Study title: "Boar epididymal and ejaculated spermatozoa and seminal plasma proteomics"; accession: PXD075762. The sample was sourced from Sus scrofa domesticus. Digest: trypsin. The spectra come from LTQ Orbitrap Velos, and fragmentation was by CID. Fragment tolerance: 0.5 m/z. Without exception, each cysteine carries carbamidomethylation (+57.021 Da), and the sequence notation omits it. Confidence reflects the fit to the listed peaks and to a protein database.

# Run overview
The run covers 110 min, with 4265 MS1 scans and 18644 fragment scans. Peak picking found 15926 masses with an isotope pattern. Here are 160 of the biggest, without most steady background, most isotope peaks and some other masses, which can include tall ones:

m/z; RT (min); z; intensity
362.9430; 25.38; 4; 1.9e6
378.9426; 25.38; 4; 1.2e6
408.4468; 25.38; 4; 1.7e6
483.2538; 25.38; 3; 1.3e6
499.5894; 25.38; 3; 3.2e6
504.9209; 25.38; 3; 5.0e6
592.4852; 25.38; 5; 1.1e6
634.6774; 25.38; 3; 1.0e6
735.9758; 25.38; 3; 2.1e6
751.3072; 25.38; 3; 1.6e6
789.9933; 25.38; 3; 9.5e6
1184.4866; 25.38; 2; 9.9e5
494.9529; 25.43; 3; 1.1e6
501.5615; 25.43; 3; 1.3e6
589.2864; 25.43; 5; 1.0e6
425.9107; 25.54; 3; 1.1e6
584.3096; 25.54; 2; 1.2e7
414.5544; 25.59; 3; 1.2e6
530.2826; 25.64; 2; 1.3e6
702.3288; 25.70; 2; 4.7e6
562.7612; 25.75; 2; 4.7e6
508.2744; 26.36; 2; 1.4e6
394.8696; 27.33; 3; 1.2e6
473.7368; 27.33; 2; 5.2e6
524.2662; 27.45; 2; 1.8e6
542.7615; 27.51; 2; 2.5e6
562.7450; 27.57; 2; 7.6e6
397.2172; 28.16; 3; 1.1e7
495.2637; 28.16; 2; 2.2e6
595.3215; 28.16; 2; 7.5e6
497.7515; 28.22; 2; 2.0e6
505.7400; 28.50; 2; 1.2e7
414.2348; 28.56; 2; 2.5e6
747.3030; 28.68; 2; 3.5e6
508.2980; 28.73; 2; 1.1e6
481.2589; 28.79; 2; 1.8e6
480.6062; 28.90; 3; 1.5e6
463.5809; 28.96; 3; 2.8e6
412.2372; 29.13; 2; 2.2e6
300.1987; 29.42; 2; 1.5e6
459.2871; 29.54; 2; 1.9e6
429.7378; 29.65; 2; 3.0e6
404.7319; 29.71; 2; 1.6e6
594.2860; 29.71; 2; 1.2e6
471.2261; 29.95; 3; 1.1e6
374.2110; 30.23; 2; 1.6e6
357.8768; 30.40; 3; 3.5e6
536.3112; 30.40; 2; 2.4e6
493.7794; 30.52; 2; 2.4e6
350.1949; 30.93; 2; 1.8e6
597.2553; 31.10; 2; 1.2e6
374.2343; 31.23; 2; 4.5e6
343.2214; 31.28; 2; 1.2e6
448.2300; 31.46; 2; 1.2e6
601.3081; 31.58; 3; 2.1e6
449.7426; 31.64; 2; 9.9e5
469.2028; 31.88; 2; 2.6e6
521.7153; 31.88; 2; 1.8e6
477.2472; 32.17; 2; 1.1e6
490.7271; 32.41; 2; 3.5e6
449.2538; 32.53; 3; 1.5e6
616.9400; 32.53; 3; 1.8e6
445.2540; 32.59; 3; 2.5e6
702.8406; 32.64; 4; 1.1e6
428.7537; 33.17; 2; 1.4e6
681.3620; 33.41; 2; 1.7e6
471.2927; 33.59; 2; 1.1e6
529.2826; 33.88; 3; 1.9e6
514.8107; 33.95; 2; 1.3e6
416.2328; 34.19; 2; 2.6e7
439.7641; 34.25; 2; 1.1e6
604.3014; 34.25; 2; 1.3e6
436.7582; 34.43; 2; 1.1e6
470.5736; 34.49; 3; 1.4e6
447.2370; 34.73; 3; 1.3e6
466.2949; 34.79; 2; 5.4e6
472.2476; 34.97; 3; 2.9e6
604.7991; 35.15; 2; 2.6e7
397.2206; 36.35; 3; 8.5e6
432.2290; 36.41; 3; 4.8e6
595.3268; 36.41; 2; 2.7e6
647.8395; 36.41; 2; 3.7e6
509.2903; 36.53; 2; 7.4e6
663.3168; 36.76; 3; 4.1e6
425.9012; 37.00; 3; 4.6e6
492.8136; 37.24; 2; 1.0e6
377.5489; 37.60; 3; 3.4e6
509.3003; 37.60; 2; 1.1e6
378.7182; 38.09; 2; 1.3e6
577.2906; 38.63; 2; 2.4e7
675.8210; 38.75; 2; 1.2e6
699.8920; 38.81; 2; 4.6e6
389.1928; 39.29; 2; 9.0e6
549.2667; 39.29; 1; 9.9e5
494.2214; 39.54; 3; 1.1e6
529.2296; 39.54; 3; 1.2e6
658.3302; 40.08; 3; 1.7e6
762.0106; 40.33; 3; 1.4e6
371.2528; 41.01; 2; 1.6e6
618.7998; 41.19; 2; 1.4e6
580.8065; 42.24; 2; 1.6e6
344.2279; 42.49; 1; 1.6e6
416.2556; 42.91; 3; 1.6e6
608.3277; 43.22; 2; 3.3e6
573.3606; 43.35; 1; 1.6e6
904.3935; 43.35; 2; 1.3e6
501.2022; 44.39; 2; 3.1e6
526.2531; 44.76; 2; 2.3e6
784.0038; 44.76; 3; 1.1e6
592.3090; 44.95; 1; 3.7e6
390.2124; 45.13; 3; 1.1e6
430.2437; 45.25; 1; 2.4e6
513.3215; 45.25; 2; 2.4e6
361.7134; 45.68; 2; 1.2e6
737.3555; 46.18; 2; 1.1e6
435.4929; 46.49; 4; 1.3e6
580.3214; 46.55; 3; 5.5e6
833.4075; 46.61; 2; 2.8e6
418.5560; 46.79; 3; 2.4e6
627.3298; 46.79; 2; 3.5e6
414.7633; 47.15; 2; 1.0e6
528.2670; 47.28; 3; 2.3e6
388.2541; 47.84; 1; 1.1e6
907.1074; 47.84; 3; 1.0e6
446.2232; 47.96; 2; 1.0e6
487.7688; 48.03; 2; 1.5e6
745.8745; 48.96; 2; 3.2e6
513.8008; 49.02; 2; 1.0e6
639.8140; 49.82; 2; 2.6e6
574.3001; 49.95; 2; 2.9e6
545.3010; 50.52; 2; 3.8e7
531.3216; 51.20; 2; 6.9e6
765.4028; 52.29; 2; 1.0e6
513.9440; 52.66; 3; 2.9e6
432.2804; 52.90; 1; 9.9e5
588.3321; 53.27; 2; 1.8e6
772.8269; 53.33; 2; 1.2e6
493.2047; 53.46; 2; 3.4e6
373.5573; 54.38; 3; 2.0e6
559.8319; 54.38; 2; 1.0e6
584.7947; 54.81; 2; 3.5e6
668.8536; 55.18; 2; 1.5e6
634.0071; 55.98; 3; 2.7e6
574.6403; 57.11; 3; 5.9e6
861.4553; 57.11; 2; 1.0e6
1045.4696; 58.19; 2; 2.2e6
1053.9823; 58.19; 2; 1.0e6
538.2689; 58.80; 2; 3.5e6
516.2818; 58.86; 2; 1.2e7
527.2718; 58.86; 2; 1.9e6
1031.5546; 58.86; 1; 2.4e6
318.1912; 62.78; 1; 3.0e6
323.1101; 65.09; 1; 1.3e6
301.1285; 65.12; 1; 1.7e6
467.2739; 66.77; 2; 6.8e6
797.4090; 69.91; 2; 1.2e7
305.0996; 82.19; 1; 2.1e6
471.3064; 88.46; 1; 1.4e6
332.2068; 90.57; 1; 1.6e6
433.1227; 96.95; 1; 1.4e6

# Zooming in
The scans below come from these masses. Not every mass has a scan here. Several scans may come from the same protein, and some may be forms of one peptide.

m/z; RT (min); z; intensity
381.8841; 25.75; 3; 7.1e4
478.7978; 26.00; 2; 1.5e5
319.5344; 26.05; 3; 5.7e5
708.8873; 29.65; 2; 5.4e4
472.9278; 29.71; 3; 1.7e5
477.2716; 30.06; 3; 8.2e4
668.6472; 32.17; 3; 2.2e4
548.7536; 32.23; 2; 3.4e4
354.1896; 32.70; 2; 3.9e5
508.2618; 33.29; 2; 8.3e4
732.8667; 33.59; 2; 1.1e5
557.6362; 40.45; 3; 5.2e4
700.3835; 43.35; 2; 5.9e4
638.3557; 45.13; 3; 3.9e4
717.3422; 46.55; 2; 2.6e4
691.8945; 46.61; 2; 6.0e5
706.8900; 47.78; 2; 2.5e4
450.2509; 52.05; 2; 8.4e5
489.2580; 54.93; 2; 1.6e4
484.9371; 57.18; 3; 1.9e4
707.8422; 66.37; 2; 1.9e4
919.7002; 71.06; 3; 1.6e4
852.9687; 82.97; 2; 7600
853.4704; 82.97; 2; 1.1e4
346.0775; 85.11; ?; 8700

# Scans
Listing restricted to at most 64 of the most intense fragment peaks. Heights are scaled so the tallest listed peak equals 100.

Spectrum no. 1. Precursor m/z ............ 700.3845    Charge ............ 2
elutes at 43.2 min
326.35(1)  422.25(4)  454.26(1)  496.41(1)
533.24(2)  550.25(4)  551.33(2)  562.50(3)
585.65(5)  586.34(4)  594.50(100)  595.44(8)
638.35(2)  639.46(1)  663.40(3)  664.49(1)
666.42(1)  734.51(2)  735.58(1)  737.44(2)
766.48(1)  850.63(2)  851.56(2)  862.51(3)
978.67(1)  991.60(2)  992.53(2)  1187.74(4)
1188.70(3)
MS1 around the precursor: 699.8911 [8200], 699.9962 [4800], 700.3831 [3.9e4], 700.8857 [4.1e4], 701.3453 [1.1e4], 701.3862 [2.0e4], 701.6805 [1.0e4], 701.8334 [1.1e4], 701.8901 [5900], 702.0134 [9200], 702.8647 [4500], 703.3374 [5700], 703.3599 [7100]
Best hit: VIPVQ[Deamidated]QAIQM[Oxidation]QK (0.85) / VIPVQQ[Deamidated]AIQM[Oxidation]QK (0.10)
Localization is not certain.
From: Uncharacterized protein (A0A8D0JYD7)
Assigned peaks, taking the likeliest candidate: 422.25 [y3], 550.25 [y4], 594.50 [y10²⁺], 663.40 [y5], 664.49 [y5 13C], 666.42 [b6], 737.44 [b7], 850.63 [b8], 851.56 [b8 13C], 862.51 [y7], 978.67 [b9], 991.60 [y8], 1187.74 [y10], 1188.70 [y10 13C]

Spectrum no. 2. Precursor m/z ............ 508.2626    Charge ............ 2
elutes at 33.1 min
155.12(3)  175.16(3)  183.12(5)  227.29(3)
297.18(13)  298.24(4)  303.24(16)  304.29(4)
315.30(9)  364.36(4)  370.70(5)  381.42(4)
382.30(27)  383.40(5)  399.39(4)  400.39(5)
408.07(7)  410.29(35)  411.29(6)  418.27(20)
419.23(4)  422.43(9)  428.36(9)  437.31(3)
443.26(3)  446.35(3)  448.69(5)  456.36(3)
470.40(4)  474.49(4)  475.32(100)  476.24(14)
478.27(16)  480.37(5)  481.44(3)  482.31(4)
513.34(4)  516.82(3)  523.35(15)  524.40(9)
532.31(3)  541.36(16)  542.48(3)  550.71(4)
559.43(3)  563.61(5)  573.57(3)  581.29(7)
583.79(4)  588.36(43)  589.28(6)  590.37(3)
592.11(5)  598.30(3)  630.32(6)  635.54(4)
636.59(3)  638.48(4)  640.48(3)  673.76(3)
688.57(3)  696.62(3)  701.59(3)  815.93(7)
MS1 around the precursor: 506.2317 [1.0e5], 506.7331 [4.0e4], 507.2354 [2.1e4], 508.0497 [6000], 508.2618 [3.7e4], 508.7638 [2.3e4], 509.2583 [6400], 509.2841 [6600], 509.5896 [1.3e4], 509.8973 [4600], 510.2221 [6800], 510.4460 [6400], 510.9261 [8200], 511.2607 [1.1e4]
Best hit: EANLLGN[Deamidated]QR (0.75) / EANLLGNQ[Deamidated]R (0.25)
Localization is not certain.
From: Uncharacterized protein (A0A8D0JYD7)
Assigned peaks, taking the likeliest candidate: 175.16 [y1], 183.12 [b2-H2O], 297.18 [b3-H2O], 303.24 [y2], 315.30 [b3], 410.29 [b4-H2O], 418.27 [y3], 419.23 [y3 13C], 428.36 [b4], 475.32 [y4], 476.24 [y4 13C], 513.34 [a5], 523.35 [b5-H2O], 541.36 [b5], 542.48 [b5 13C], 581.29 [b6-NH3], 588.36 [y5], 589.28 [y5 13C], 598.30 [b6]

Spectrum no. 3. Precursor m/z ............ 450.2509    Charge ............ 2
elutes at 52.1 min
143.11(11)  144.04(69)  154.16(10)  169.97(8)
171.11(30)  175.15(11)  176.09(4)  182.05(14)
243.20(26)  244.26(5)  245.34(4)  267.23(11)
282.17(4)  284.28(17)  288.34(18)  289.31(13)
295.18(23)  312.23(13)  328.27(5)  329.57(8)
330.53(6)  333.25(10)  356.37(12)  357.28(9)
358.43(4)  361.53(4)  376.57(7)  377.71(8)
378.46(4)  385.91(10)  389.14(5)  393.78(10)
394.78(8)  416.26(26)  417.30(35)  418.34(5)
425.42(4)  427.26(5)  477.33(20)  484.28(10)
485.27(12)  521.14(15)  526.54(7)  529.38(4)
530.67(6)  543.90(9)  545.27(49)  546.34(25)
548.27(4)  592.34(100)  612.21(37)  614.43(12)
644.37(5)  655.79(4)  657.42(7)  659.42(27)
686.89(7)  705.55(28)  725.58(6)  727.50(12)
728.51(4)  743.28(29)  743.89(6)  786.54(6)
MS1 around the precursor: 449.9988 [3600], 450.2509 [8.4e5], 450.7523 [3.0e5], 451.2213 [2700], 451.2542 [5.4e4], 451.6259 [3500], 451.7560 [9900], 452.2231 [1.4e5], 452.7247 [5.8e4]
Best hit: ATDQPVLR (0.35)
From: Regulating synaptic membrane exocytosis 1 (RIMS1, F1RTS7), if the peptide is right
Assigned peaks: 175.15 [y1], 288.34 [y2], 416.26 [b4], 484.28 [y4], 612.21 [y5 or b6], 725.58 [b7], 727.50 [y6], 728.51 [y6 13C]

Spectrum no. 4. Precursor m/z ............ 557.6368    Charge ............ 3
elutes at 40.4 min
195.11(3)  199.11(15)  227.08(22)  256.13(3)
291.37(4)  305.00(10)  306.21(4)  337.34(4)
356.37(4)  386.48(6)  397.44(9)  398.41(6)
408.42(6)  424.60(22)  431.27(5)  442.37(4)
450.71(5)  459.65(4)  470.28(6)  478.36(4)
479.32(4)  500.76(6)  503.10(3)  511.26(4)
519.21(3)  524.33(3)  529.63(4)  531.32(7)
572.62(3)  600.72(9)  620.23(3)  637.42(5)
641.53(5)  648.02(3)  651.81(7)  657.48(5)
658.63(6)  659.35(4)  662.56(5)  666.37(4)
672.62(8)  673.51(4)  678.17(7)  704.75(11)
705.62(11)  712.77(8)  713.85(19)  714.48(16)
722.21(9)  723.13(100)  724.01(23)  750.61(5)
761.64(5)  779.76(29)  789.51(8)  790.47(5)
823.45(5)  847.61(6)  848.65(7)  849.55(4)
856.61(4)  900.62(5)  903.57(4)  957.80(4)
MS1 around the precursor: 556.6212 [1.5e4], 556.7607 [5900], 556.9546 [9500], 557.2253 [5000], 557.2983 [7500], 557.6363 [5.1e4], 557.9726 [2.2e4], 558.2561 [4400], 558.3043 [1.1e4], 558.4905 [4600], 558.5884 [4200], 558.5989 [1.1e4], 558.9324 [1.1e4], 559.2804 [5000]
Best hit: LLEDKN[Deamidated]GEVQNLAVK (0.95)
From: Cullin-associated and neddylation-dissociated 1 (CAND1, A0A0B8RT59)
Assigned peaks: 199.11 [a2], 227.08 [b2], 356.37 [b3], 479.32 [y9²⁺], 600.72 [y11²⁺], 672.62 [y6], 673.51 [y6 13C], 713.85 [b13²⁺ or y13-H2O²⁺], 714.48 [b6], 723.13 [y13²⁺], 779.76 [y14²⁺]

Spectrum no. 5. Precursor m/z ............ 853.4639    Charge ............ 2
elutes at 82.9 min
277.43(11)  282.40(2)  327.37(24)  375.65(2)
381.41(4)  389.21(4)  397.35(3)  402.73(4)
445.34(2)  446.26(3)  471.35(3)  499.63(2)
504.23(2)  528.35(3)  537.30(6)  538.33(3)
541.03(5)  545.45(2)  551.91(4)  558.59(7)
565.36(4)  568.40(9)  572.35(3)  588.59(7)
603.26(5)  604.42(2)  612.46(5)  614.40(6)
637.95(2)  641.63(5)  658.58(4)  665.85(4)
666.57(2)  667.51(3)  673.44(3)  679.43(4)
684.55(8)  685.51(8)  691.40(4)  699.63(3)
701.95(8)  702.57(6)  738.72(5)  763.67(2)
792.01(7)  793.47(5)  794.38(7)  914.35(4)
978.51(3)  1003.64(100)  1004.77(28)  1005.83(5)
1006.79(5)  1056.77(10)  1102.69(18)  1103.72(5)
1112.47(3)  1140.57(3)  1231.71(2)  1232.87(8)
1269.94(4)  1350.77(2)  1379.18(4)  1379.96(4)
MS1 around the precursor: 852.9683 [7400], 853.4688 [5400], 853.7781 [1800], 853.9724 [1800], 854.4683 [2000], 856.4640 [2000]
Best hit: VNLFEVPLEVQYVR picked at isotope +1 (0.85)
From: Lactadherin (MFGE8, P79385)
Assigned peaks: 327.37 [b3], 446.26 [a4], 551.91 [y9²⁺], 565.36 [y4], 603.26 [b5], 604.42 [b5 13C], 684.55 [b6-H2O], 702.57 [b6], 793.47 [y6], 1003.64 [y8], 1004.77 [y8 13C], 1102.69 [y9], 1103.72 [y9 13C], 1140.57 [b10], 1231.71 [y10]

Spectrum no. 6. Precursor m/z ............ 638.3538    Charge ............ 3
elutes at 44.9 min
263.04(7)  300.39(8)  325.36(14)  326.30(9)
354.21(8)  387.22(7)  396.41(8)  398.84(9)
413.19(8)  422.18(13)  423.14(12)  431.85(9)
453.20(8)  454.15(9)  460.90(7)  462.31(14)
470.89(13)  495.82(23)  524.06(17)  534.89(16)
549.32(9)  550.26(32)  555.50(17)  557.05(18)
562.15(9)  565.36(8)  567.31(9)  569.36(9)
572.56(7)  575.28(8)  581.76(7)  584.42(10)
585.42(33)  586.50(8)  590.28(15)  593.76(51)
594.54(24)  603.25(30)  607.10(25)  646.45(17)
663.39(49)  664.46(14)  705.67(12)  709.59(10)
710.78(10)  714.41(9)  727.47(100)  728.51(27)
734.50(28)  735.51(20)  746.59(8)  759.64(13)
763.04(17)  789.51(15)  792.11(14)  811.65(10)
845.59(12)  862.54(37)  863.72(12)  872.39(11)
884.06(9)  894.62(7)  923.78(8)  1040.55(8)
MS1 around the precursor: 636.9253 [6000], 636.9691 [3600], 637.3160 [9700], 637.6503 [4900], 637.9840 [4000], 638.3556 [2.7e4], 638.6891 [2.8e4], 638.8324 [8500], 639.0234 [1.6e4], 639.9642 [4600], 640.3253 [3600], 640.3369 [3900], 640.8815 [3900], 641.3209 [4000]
Against scan 1, the neutral mass is about 513.29 Da heavier. The peaks in common include scan 1's y3, y4, y5 and y7.
Best hit: GLESKVIPVQQAIQM[Oxidation]QK (0.99)
From: Uncharacterized protein (A0A8D0JYD7)
Assigned peaks: 300.39 [b3], 387.22 [b4], 422.18 [y3], 431.85 [y7²⁺], 462.31 [b9²⁺], 495.82 [y8²⁺], 550.26 [y4], 590.28 [b11²⁺], 593.76 [y10²⁺], 663.39 [y5], 664.46 [y5 13C], 727.47 [b7], 728.51 [b7 13C], 734.50 [y6], 746.59 [b14²⁺], 862.54 [y7], 863.72 [y7 13C], 884.06 [b16²⁺], 923.78 [b9]

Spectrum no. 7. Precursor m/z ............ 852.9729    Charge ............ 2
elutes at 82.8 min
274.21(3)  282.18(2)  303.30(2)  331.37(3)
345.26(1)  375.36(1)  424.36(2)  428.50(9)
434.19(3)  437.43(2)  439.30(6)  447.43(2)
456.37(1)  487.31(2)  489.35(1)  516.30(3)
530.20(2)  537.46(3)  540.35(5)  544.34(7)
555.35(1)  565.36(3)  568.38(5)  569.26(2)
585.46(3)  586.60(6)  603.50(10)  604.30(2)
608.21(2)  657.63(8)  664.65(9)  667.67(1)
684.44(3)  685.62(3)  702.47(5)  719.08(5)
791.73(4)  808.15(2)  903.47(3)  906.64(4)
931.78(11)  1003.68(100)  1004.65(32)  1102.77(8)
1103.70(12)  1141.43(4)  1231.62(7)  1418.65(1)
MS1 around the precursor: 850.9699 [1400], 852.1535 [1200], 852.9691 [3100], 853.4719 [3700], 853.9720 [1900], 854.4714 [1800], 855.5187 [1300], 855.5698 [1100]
Best hit: VNLFEVPLEVQYVR (0.99)
From: Lactadherin (MFGE8, P79385)
Assigned peaks: 274.21 [y2], 437.43 [y3], 456.37 [b4-H2O], 565.36 [y4], 585.46 [b5-H2O], 603.50 [b5], 664.65 [y5], 684.44 [b6-H2O], 702.47 [b6], 906.64 [y7], 1003.68 [y8], 1004.65 [y8 13C], 1102.77 [y9]

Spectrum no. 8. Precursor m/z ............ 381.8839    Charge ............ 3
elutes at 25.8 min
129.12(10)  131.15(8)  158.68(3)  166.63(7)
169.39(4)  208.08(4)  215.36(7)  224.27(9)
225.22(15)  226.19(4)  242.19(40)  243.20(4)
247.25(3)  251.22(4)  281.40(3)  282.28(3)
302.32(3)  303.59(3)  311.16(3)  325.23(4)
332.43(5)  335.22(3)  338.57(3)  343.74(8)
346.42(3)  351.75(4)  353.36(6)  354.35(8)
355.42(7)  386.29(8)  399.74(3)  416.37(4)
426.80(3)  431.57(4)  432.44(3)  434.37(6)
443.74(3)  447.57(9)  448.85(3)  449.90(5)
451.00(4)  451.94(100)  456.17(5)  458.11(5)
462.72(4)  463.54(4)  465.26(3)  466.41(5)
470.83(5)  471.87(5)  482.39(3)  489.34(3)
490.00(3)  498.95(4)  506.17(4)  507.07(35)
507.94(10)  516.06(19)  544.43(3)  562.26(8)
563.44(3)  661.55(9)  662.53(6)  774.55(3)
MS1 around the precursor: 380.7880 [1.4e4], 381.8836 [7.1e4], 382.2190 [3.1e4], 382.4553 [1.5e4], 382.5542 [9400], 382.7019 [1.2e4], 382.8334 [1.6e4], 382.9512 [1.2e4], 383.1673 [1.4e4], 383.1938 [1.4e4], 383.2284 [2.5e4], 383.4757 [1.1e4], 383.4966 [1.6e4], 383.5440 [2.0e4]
Best hit: LQIQVDDKGK (0.99)
From: Iron-sulfur cluster assembly enzyme ISCU (ISCU, A0A8D1S4H6)
Assigned peaks: 129.12 [y1-H2O], 224.27 [b2-H2O or y4²⁺], 225.22 [b2-NH3], 242.19 [b2], 332.43 [y3], 386.29 [y7-H2O²⁺], 447.57 [y4], 451.94 [y8²⁺], 507.07 [y9-H2O²⁺], 516.06 [y9²⁺], 661.55 [y6]

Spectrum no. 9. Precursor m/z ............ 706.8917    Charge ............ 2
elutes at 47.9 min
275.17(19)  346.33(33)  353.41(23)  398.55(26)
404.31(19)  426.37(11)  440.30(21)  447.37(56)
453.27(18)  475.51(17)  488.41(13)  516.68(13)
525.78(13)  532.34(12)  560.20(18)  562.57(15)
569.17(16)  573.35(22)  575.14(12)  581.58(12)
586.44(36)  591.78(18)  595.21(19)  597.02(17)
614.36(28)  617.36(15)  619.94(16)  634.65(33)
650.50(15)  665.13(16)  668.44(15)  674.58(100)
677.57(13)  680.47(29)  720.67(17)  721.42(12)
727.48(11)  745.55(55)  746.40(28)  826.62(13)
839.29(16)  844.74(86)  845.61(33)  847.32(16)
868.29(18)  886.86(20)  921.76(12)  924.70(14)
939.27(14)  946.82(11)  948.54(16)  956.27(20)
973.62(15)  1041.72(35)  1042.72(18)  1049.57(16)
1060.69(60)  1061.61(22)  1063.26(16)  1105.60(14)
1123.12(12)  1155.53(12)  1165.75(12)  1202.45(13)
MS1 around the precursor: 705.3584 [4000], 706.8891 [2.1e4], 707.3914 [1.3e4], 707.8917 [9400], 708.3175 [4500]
Best hit: [Gln->pyro-Glu]-QIKSEVANLTAAGK (0.99)
From: ATP synthase subunit gamma (ATP5C1, A0A0B8RW24)
Assigned peaks: 275.17 [y3], 346.33 [y4], 353.41 [b3], 440.30 [b4], 447.37 [y5], 595.21 [y12²⁺], 650.50 [b6-H2O], 668.44 [b6], 674.58 [y7], 721.42 [b7-H2O], 727.48 [y8-H2O], 745.55 [y8], 746.40 [y8 13C], 826.62 [y9-H2O], 844.74 [y9], 845.61 [y9 13C], 948.54 [b9-H2O], 973.62 [y10], 1060.69 [y11], 1061.61 [y11 13C]

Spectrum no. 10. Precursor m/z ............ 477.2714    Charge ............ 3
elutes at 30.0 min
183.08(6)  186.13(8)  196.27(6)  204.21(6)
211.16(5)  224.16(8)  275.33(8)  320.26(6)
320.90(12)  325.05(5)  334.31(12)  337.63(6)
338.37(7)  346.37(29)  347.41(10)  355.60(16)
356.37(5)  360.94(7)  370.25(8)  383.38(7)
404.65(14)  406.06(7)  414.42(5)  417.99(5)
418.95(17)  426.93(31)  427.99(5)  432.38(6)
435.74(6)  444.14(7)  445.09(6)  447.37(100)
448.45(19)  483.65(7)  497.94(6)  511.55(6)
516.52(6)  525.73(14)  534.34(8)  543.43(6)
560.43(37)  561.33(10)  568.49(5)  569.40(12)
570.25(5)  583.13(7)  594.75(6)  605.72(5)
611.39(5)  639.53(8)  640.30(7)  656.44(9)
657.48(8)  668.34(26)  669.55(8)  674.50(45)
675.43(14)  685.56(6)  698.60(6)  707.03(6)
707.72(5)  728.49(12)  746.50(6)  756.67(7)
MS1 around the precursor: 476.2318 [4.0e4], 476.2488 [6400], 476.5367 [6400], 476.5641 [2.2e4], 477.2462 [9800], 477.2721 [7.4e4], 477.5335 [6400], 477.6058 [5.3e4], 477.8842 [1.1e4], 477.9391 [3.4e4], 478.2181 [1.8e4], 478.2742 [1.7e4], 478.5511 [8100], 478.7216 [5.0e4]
Compared with scan 9, the neutral mass is about 17.02 Da heavier. The peaks in common include that scan's y3, y4, y5 and y7. Moved by the same mass: that scan's b3 to 370.25, b6 to 685.56.
Best hit: QIKSEVANLTAAGK (0.99)
From: ATP synthase subunit gamma (ATP5C1, A0A0B8RW24)
Assigned peaks: 204.21 [y2], 275.33 [y3], 346.37 [y4], 370.25 [b3], 426.93 [b8-H2O²⁺], 447.37 [y5], 448.45 [y5 13C], 560.43 [y6], 561.33 [y6 13C], 569.40 [b5-NH3 or b11-H2O²⁺], 656.44 [y7-H2O], 674.50 [y7], 675.43 [y7 13C], 685.56 [b6], 728.49 [y8-NH3 or a7]

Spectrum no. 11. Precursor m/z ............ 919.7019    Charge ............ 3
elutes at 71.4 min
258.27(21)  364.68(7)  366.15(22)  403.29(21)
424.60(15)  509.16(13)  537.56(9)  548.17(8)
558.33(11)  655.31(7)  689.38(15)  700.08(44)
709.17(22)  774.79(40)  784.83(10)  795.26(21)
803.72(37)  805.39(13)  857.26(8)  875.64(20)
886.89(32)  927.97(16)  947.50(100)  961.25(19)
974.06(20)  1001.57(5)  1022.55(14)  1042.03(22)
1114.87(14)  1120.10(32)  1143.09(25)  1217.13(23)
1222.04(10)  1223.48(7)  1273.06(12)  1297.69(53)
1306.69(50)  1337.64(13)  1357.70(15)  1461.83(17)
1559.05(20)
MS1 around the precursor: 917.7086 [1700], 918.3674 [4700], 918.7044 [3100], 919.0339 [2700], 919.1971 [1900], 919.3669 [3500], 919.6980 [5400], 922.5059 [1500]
Best hit: unknown

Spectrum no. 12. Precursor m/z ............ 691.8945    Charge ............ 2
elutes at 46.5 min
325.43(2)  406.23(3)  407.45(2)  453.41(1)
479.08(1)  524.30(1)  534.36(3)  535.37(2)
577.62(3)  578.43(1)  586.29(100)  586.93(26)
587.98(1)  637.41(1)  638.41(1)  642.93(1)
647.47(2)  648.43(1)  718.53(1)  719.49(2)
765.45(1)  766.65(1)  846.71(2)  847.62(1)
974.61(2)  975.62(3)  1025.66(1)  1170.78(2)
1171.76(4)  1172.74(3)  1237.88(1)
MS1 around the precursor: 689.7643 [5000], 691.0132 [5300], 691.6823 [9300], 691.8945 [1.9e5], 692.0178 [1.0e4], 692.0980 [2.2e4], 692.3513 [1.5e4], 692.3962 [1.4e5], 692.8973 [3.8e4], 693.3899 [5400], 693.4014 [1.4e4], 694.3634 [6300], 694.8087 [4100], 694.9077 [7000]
Compared with scan 1, the neutral mass is about 16.98 Da lighter. Moved by the same mass, divided by the ion's charge: scan 1's y8 to 974.61, y10 to 1170.78, y10²⁺ to 586.29.
Best hit: VIPVQQAIQMQK (0.99)
From: Uncharacterized protein (A0A8D0JYD7)
Assigned peaks: 406.23 [y3], 534.36 [y4], 586.29 [y10²⁺], 719.49 [b7-NH3], 974.61 [y8], 1170.78 [y10]

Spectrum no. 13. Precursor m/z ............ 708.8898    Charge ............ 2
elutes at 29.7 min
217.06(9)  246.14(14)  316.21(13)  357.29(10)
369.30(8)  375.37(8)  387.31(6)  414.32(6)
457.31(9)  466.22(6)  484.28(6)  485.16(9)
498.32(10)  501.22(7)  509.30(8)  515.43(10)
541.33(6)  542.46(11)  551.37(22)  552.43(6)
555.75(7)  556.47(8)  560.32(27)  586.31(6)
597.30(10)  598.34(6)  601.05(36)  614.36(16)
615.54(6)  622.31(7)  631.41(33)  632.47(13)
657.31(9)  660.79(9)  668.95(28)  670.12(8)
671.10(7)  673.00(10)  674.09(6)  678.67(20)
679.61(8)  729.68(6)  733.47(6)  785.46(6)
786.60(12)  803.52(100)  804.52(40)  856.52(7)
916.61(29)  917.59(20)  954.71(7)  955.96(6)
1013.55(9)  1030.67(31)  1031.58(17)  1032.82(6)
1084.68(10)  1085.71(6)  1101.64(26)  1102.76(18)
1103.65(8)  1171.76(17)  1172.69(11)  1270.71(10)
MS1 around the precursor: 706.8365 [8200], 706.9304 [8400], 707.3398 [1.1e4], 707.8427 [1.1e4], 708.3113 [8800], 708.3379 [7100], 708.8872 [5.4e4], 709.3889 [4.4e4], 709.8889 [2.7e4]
Best hit: SEVANLTAAGKEVK (0.99)
From: ATP synthase subunit gamma (ATP5C1, A0A0B8RW24)
Assigned peaks: 217.06 [b2], 246.14 [y2], 316.21 [b3], 357.29 [y3-H2O], 369.30 [b4-H2O], 375.37 [y3], 387.31 [b4], 484.28 [b5-NH3], 501.22 [b5], 542.46 [y5-H2O or y11-H2O²⁺], 551.37 [y11²⁺], 560.32 [y5], 597.30 [b6-NH3], 601.05 [y12²⁺], 614.36 [b6], 615.54 [b6 13C], 631.41 [y6], 632.47 [y6 13C], 785.46 [y8-H2O], 803.52 [y8], 804.52 [y8 13C], 916.61 [y9], 917.59 [y9 13C], 1013.55 [y10-NH3], 1030.67 [y10], 1031.58 [y10 13C], 1084.68 [y11-NH3], 1085.71 [y11-NH3 13C], 1101.64 [y11], 1102.76 [y11 13C], 1171.76 [b12], 1172.69 [b12 13C], 1270.71 [b13]

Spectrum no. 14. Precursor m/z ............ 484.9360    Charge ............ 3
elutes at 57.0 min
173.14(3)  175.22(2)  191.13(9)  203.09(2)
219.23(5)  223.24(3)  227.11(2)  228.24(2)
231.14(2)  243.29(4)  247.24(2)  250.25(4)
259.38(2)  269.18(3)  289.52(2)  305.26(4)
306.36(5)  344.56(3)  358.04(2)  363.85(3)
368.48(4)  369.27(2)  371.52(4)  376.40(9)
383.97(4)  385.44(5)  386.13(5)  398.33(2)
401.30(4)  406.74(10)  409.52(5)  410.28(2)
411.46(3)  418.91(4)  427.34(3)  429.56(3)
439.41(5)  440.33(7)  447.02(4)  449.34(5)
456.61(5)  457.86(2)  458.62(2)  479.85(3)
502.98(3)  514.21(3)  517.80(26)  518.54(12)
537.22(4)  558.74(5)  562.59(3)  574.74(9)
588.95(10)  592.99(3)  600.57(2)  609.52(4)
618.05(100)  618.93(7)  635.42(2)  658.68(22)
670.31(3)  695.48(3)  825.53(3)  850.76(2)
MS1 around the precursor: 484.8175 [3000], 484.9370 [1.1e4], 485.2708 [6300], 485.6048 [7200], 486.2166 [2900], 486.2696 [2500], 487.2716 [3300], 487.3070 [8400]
Best hit: AFSIAQEALHIPR (0.90)
From: Calmin (CLMN, A0A8D1V7X1)
Assigned peaks: 175.22 [y1], 191.13 [a2], 219.23 [b2], 306.36 [b3], 385.44 [y3], 517.80 [y9²⁺], 574.74 [y10²⁺], 618.05 [y11²⁺], 635.42 [y5]

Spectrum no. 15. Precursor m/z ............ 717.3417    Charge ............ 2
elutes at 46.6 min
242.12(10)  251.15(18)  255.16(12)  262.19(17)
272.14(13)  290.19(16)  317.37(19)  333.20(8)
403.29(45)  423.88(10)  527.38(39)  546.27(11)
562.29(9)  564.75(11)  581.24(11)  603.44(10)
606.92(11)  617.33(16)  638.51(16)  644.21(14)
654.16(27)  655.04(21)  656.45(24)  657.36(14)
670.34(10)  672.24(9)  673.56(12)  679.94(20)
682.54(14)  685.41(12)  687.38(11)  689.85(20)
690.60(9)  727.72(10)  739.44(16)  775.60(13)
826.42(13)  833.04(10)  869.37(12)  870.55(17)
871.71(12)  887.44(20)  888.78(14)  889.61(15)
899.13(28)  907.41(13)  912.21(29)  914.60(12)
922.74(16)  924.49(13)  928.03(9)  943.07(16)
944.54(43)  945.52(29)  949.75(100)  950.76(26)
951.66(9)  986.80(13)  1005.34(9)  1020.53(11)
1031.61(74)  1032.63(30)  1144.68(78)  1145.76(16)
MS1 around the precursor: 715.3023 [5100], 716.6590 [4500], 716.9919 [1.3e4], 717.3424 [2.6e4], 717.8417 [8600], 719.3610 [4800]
Best hit: CELSGCAEPLGLK (0.99)
From: Lactadherin (MFGE8, P79385)
Assigned peaks: 262.19 [a2], 272.14 [b2-H2O], 290.19 [b2], 317.37 [y3], 403.29 [b3], 527.38 [y5], 656.45 [y6], 870.55 [y8-NH3], 871.71 [y8-NH3 13C], 887.44 [y8], 907.41 [b8], 944.54 [y9], 945.52 [y9 13C], 1031.61 [y10], 1032.63 [y10 13C], 1144.68 [y11], 1145.76 [y11 13C]

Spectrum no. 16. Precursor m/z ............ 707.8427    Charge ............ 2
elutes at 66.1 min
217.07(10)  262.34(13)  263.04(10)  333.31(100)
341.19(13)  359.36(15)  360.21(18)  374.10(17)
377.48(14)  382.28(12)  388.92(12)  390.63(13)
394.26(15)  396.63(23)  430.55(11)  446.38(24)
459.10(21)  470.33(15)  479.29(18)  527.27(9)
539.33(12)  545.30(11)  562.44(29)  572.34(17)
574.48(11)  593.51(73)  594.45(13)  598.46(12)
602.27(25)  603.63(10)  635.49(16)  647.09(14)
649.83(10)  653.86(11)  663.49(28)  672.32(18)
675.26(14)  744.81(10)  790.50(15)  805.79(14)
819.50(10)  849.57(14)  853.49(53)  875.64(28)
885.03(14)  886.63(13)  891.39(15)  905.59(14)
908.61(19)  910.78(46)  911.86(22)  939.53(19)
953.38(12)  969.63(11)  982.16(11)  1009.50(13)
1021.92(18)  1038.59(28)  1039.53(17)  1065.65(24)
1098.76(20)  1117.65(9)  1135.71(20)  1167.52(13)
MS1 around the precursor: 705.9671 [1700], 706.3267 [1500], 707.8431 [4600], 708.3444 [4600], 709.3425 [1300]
Best hit: M[Oxidation]DNQGFLFITGR (0.99)
From: Long-chain-fatty-acid--CoA ligase ACSBG2 (ACSBG2, A0A4X1VSP4)
Assigned peaks: 263.04 [b2], 333.31 [y3], 360.21 [b3-NH3], 446.38 [y4], 545.30 [b5-NH3], 562.44 [b5], 593.51 [y5], 594.45 [y5 13C], 853.49 [y7], 910.78 [y8], 911.86 [y8 13C], 969.63 [b8], 1038.59 [y9], 1039.53 [y9 13C], 1065.65 [b9-NH3], 1135.71 [y10-NH3]

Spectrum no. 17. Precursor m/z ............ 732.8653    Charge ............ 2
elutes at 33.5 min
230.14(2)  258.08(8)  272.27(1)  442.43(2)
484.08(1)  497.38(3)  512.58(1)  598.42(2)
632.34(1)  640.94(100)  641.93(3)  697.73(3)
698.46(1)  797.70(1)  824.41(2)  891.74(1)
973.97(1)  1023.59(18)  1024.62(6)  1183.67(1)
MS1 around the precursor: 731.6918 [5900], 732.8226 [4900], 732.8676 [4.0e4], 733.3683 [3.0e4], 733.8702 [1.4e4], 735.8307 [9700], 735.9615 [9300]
Best hit: ALPCPEAQTGPAPR (0.99)
From: Heat shock protein beta-9 (A0A4X1U196)
Assigned peaks: 272.27 [y2], 497.38 [y5], 598.42 [y6], 640.94 [y12²⁺], 697.73 [y13²⁺], 1023.59 [y10], 1024.62 [y10 13C]

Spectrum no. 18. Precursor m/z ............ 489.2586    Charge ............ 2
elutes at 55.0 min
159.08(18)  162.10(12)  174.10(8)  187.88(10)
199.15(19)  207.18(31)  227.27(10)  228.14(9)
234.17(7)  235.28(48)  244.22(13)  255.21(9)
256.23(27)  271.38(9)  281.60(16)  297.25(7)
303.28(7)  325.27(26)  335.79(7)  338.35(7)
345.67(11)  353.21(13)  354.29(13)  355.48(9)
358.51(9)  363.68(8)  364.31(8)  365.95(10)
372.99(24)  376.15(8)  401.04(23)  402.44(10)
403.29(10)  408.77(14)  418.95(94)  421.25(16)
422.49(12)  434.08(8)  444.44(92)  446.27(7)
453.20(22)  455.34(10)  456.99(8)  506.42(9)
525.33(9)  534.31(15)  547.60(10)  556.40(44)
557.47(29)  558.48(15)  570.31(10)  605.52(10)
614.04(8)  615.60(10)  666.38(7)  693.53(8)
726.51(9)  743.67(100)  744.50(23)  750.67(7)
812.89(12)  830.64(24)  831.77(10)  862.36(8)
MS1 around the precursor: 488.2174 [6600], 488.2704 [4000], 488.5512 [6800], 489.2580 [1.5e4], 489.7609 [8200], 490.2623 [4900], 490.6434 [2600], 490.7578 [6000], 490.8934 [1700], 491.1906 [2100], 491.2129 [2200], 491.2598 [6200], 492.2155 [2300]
Best hit: FSWLAEPK (0.99)
From: Uncharacterized protein (F1SPF1)
Assigned peaks: 159.08 [imm(W)], 207.18 [a2], 227.27 [y2-NH3], 235.28 [b2], 244.22 [y2], 421.25 [b3], 444.44 [y4], 534.31 [b4], 605.52 [b5], 726.51 [y6-NH3], 743.67 [y6], 744.50 [y6 13C], 830.64 [y7], 831.77 [y7 13C]

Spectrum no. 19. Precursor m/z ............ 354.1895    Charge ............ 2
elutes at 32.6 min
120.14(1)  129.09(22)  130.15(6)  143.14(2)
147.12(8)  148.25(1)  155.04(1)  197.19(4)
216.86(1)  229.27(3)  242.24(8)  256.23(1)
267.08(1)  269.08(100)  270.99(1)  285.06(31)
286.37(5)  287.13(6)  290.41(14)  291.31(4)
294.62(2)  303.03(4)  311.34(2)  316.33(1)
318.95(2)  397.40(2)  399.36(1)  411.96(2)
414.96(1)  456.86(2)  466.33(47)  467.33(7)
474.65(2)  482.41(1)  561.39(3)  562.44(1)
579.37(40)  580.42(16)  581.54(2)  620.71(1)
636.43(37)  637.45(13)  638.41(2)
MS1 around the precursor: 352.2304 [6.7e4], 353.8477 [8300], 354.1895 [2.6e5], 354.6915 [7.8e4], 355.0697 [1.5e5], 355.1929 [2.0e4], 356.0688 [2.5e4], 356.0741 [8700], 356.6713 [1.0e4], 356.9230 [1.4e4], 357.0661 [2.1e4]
Best hit: AGLDGFK (0.95)
From: Sperm acrosome associated 5 (SPACA5, D5K891)
Assigned peaks: 129.09 [b2], 147.12 [y1], 242.24 [b3], 290.41 [y5²⁺], 466.33 [y4], 467.33 [y4 13C], 579.37 [y5], 580.42 [y5 13C], 636.43 [y6], 637.45 [y6 13C]

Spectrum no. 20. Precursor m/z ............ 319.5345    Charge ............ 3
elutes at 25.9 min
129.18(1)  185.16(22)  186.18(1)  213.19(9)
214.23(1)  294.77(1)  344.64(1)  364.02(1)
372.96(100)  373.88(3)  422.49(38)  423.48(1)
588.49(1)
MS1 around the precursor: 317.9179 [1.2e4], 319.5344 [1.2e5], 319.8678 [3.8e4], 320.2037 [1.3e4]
Best hit: IVGVGDKIR (0.99)
From: ATP synthase subunit gamma (ATP5C1, A0A0B8RW24)
Assigned peaks: 185.16 [b4²⁺ or a2], 213.19 [b2], 372.96 [y7²⁺], 422.49 [y8²⁺]

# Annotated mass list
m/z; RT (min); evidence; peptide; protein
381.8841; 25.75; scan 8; LQIQVDDKGK; ISCU
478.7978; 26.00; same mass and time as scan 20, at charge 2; IVGVGDKIR; ATP5C1
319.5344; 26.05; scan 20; IVGVGDKIR; ATP5C1
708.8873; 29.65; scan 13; SEVANLTAAGKEVK; ATP5C1
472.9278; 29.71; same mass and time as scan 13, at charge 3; SEVANLTAAGKEVK; ATP5C1
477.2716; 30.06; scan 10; QIKSEVANLTAAGK; ATP5C1
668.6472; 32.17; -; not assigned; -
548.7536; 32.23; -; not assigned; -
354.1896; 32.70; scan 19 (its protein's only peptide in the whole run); AGLDGFK; SPACA5 (rests on one peptide)
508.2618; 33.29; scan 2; EANLLGN[Deamidated]QR (site uncertain); Uncharacterized protein (A0A8D0JYD7)
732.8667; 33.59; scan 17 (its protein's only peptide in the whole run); ALPCPEAQTGPAPR; Heat shock protein beta-9 (A0A4X1U196) (rests on one peptide)
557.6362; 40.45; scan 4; LLEDKN[Deamidated]GEVQNLAVK; CAND1
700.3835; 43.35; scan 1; VIPVQ[Deamidated]QAIQM[Oxidation]QK (site uncertain); Uncharacterized protein (A0A8D0JYD7)
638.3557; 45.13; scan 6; GLESKVIPVQQAIQM[Oxidation]QK; Uncharacterized protein (A0A8D0JYD7)
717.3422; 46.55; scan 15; CELSGCAEPLGLK; MFGE8
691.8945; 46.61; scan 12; VIPVQQAIQMQK; Uncharacterized protein (A0A8D0JYD7)
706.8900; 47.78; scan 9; [Gln->pyro-Glu]-QIKSEVANLTAAGK; ATP5C1
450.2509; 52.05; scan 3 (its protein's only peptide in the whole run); ATDQPVLR (only a guess); RIMS1, if the peptide is right (rests on one peptide)
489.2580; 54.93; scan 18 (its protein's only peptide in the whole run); FSWLAEPK; Uncharacterized protein (F1SPF1) (rests on one peptide)
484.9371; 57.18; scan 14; AFSIAQEALHIPR; CLMN
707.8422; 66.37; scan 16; M[Oxidation]DNQGFLFITGR; ACSBG2
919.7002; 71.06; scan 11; not assigned; -
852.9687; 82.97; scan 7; VNLFEVPLEVQYVR; MFGE8
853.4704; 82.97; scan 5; VNLFEVPLEVQYVR picked at isotope +1; MFGE8
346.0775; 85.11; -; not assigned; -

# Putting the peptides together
- Scans 1, 2, 6 and 12: 3 peptides of Uncharacterized protein (A0A8D0JYD7). These scans cover residues 9-25 and 71-79 of its 116 residues.
- Scans 5, 7 and 15: 2 peptides of Lactadherin (MFGE8, P79385). These scans cover residues 215-228 and 247-259 of its 409 residues.
- Scans 9, 10, 13 and 20: 3 peptides of ATP synthase subunit gamma (ATP5C1, A0A0B8RW24). These scans cover residues 113-138 of its 298 residues.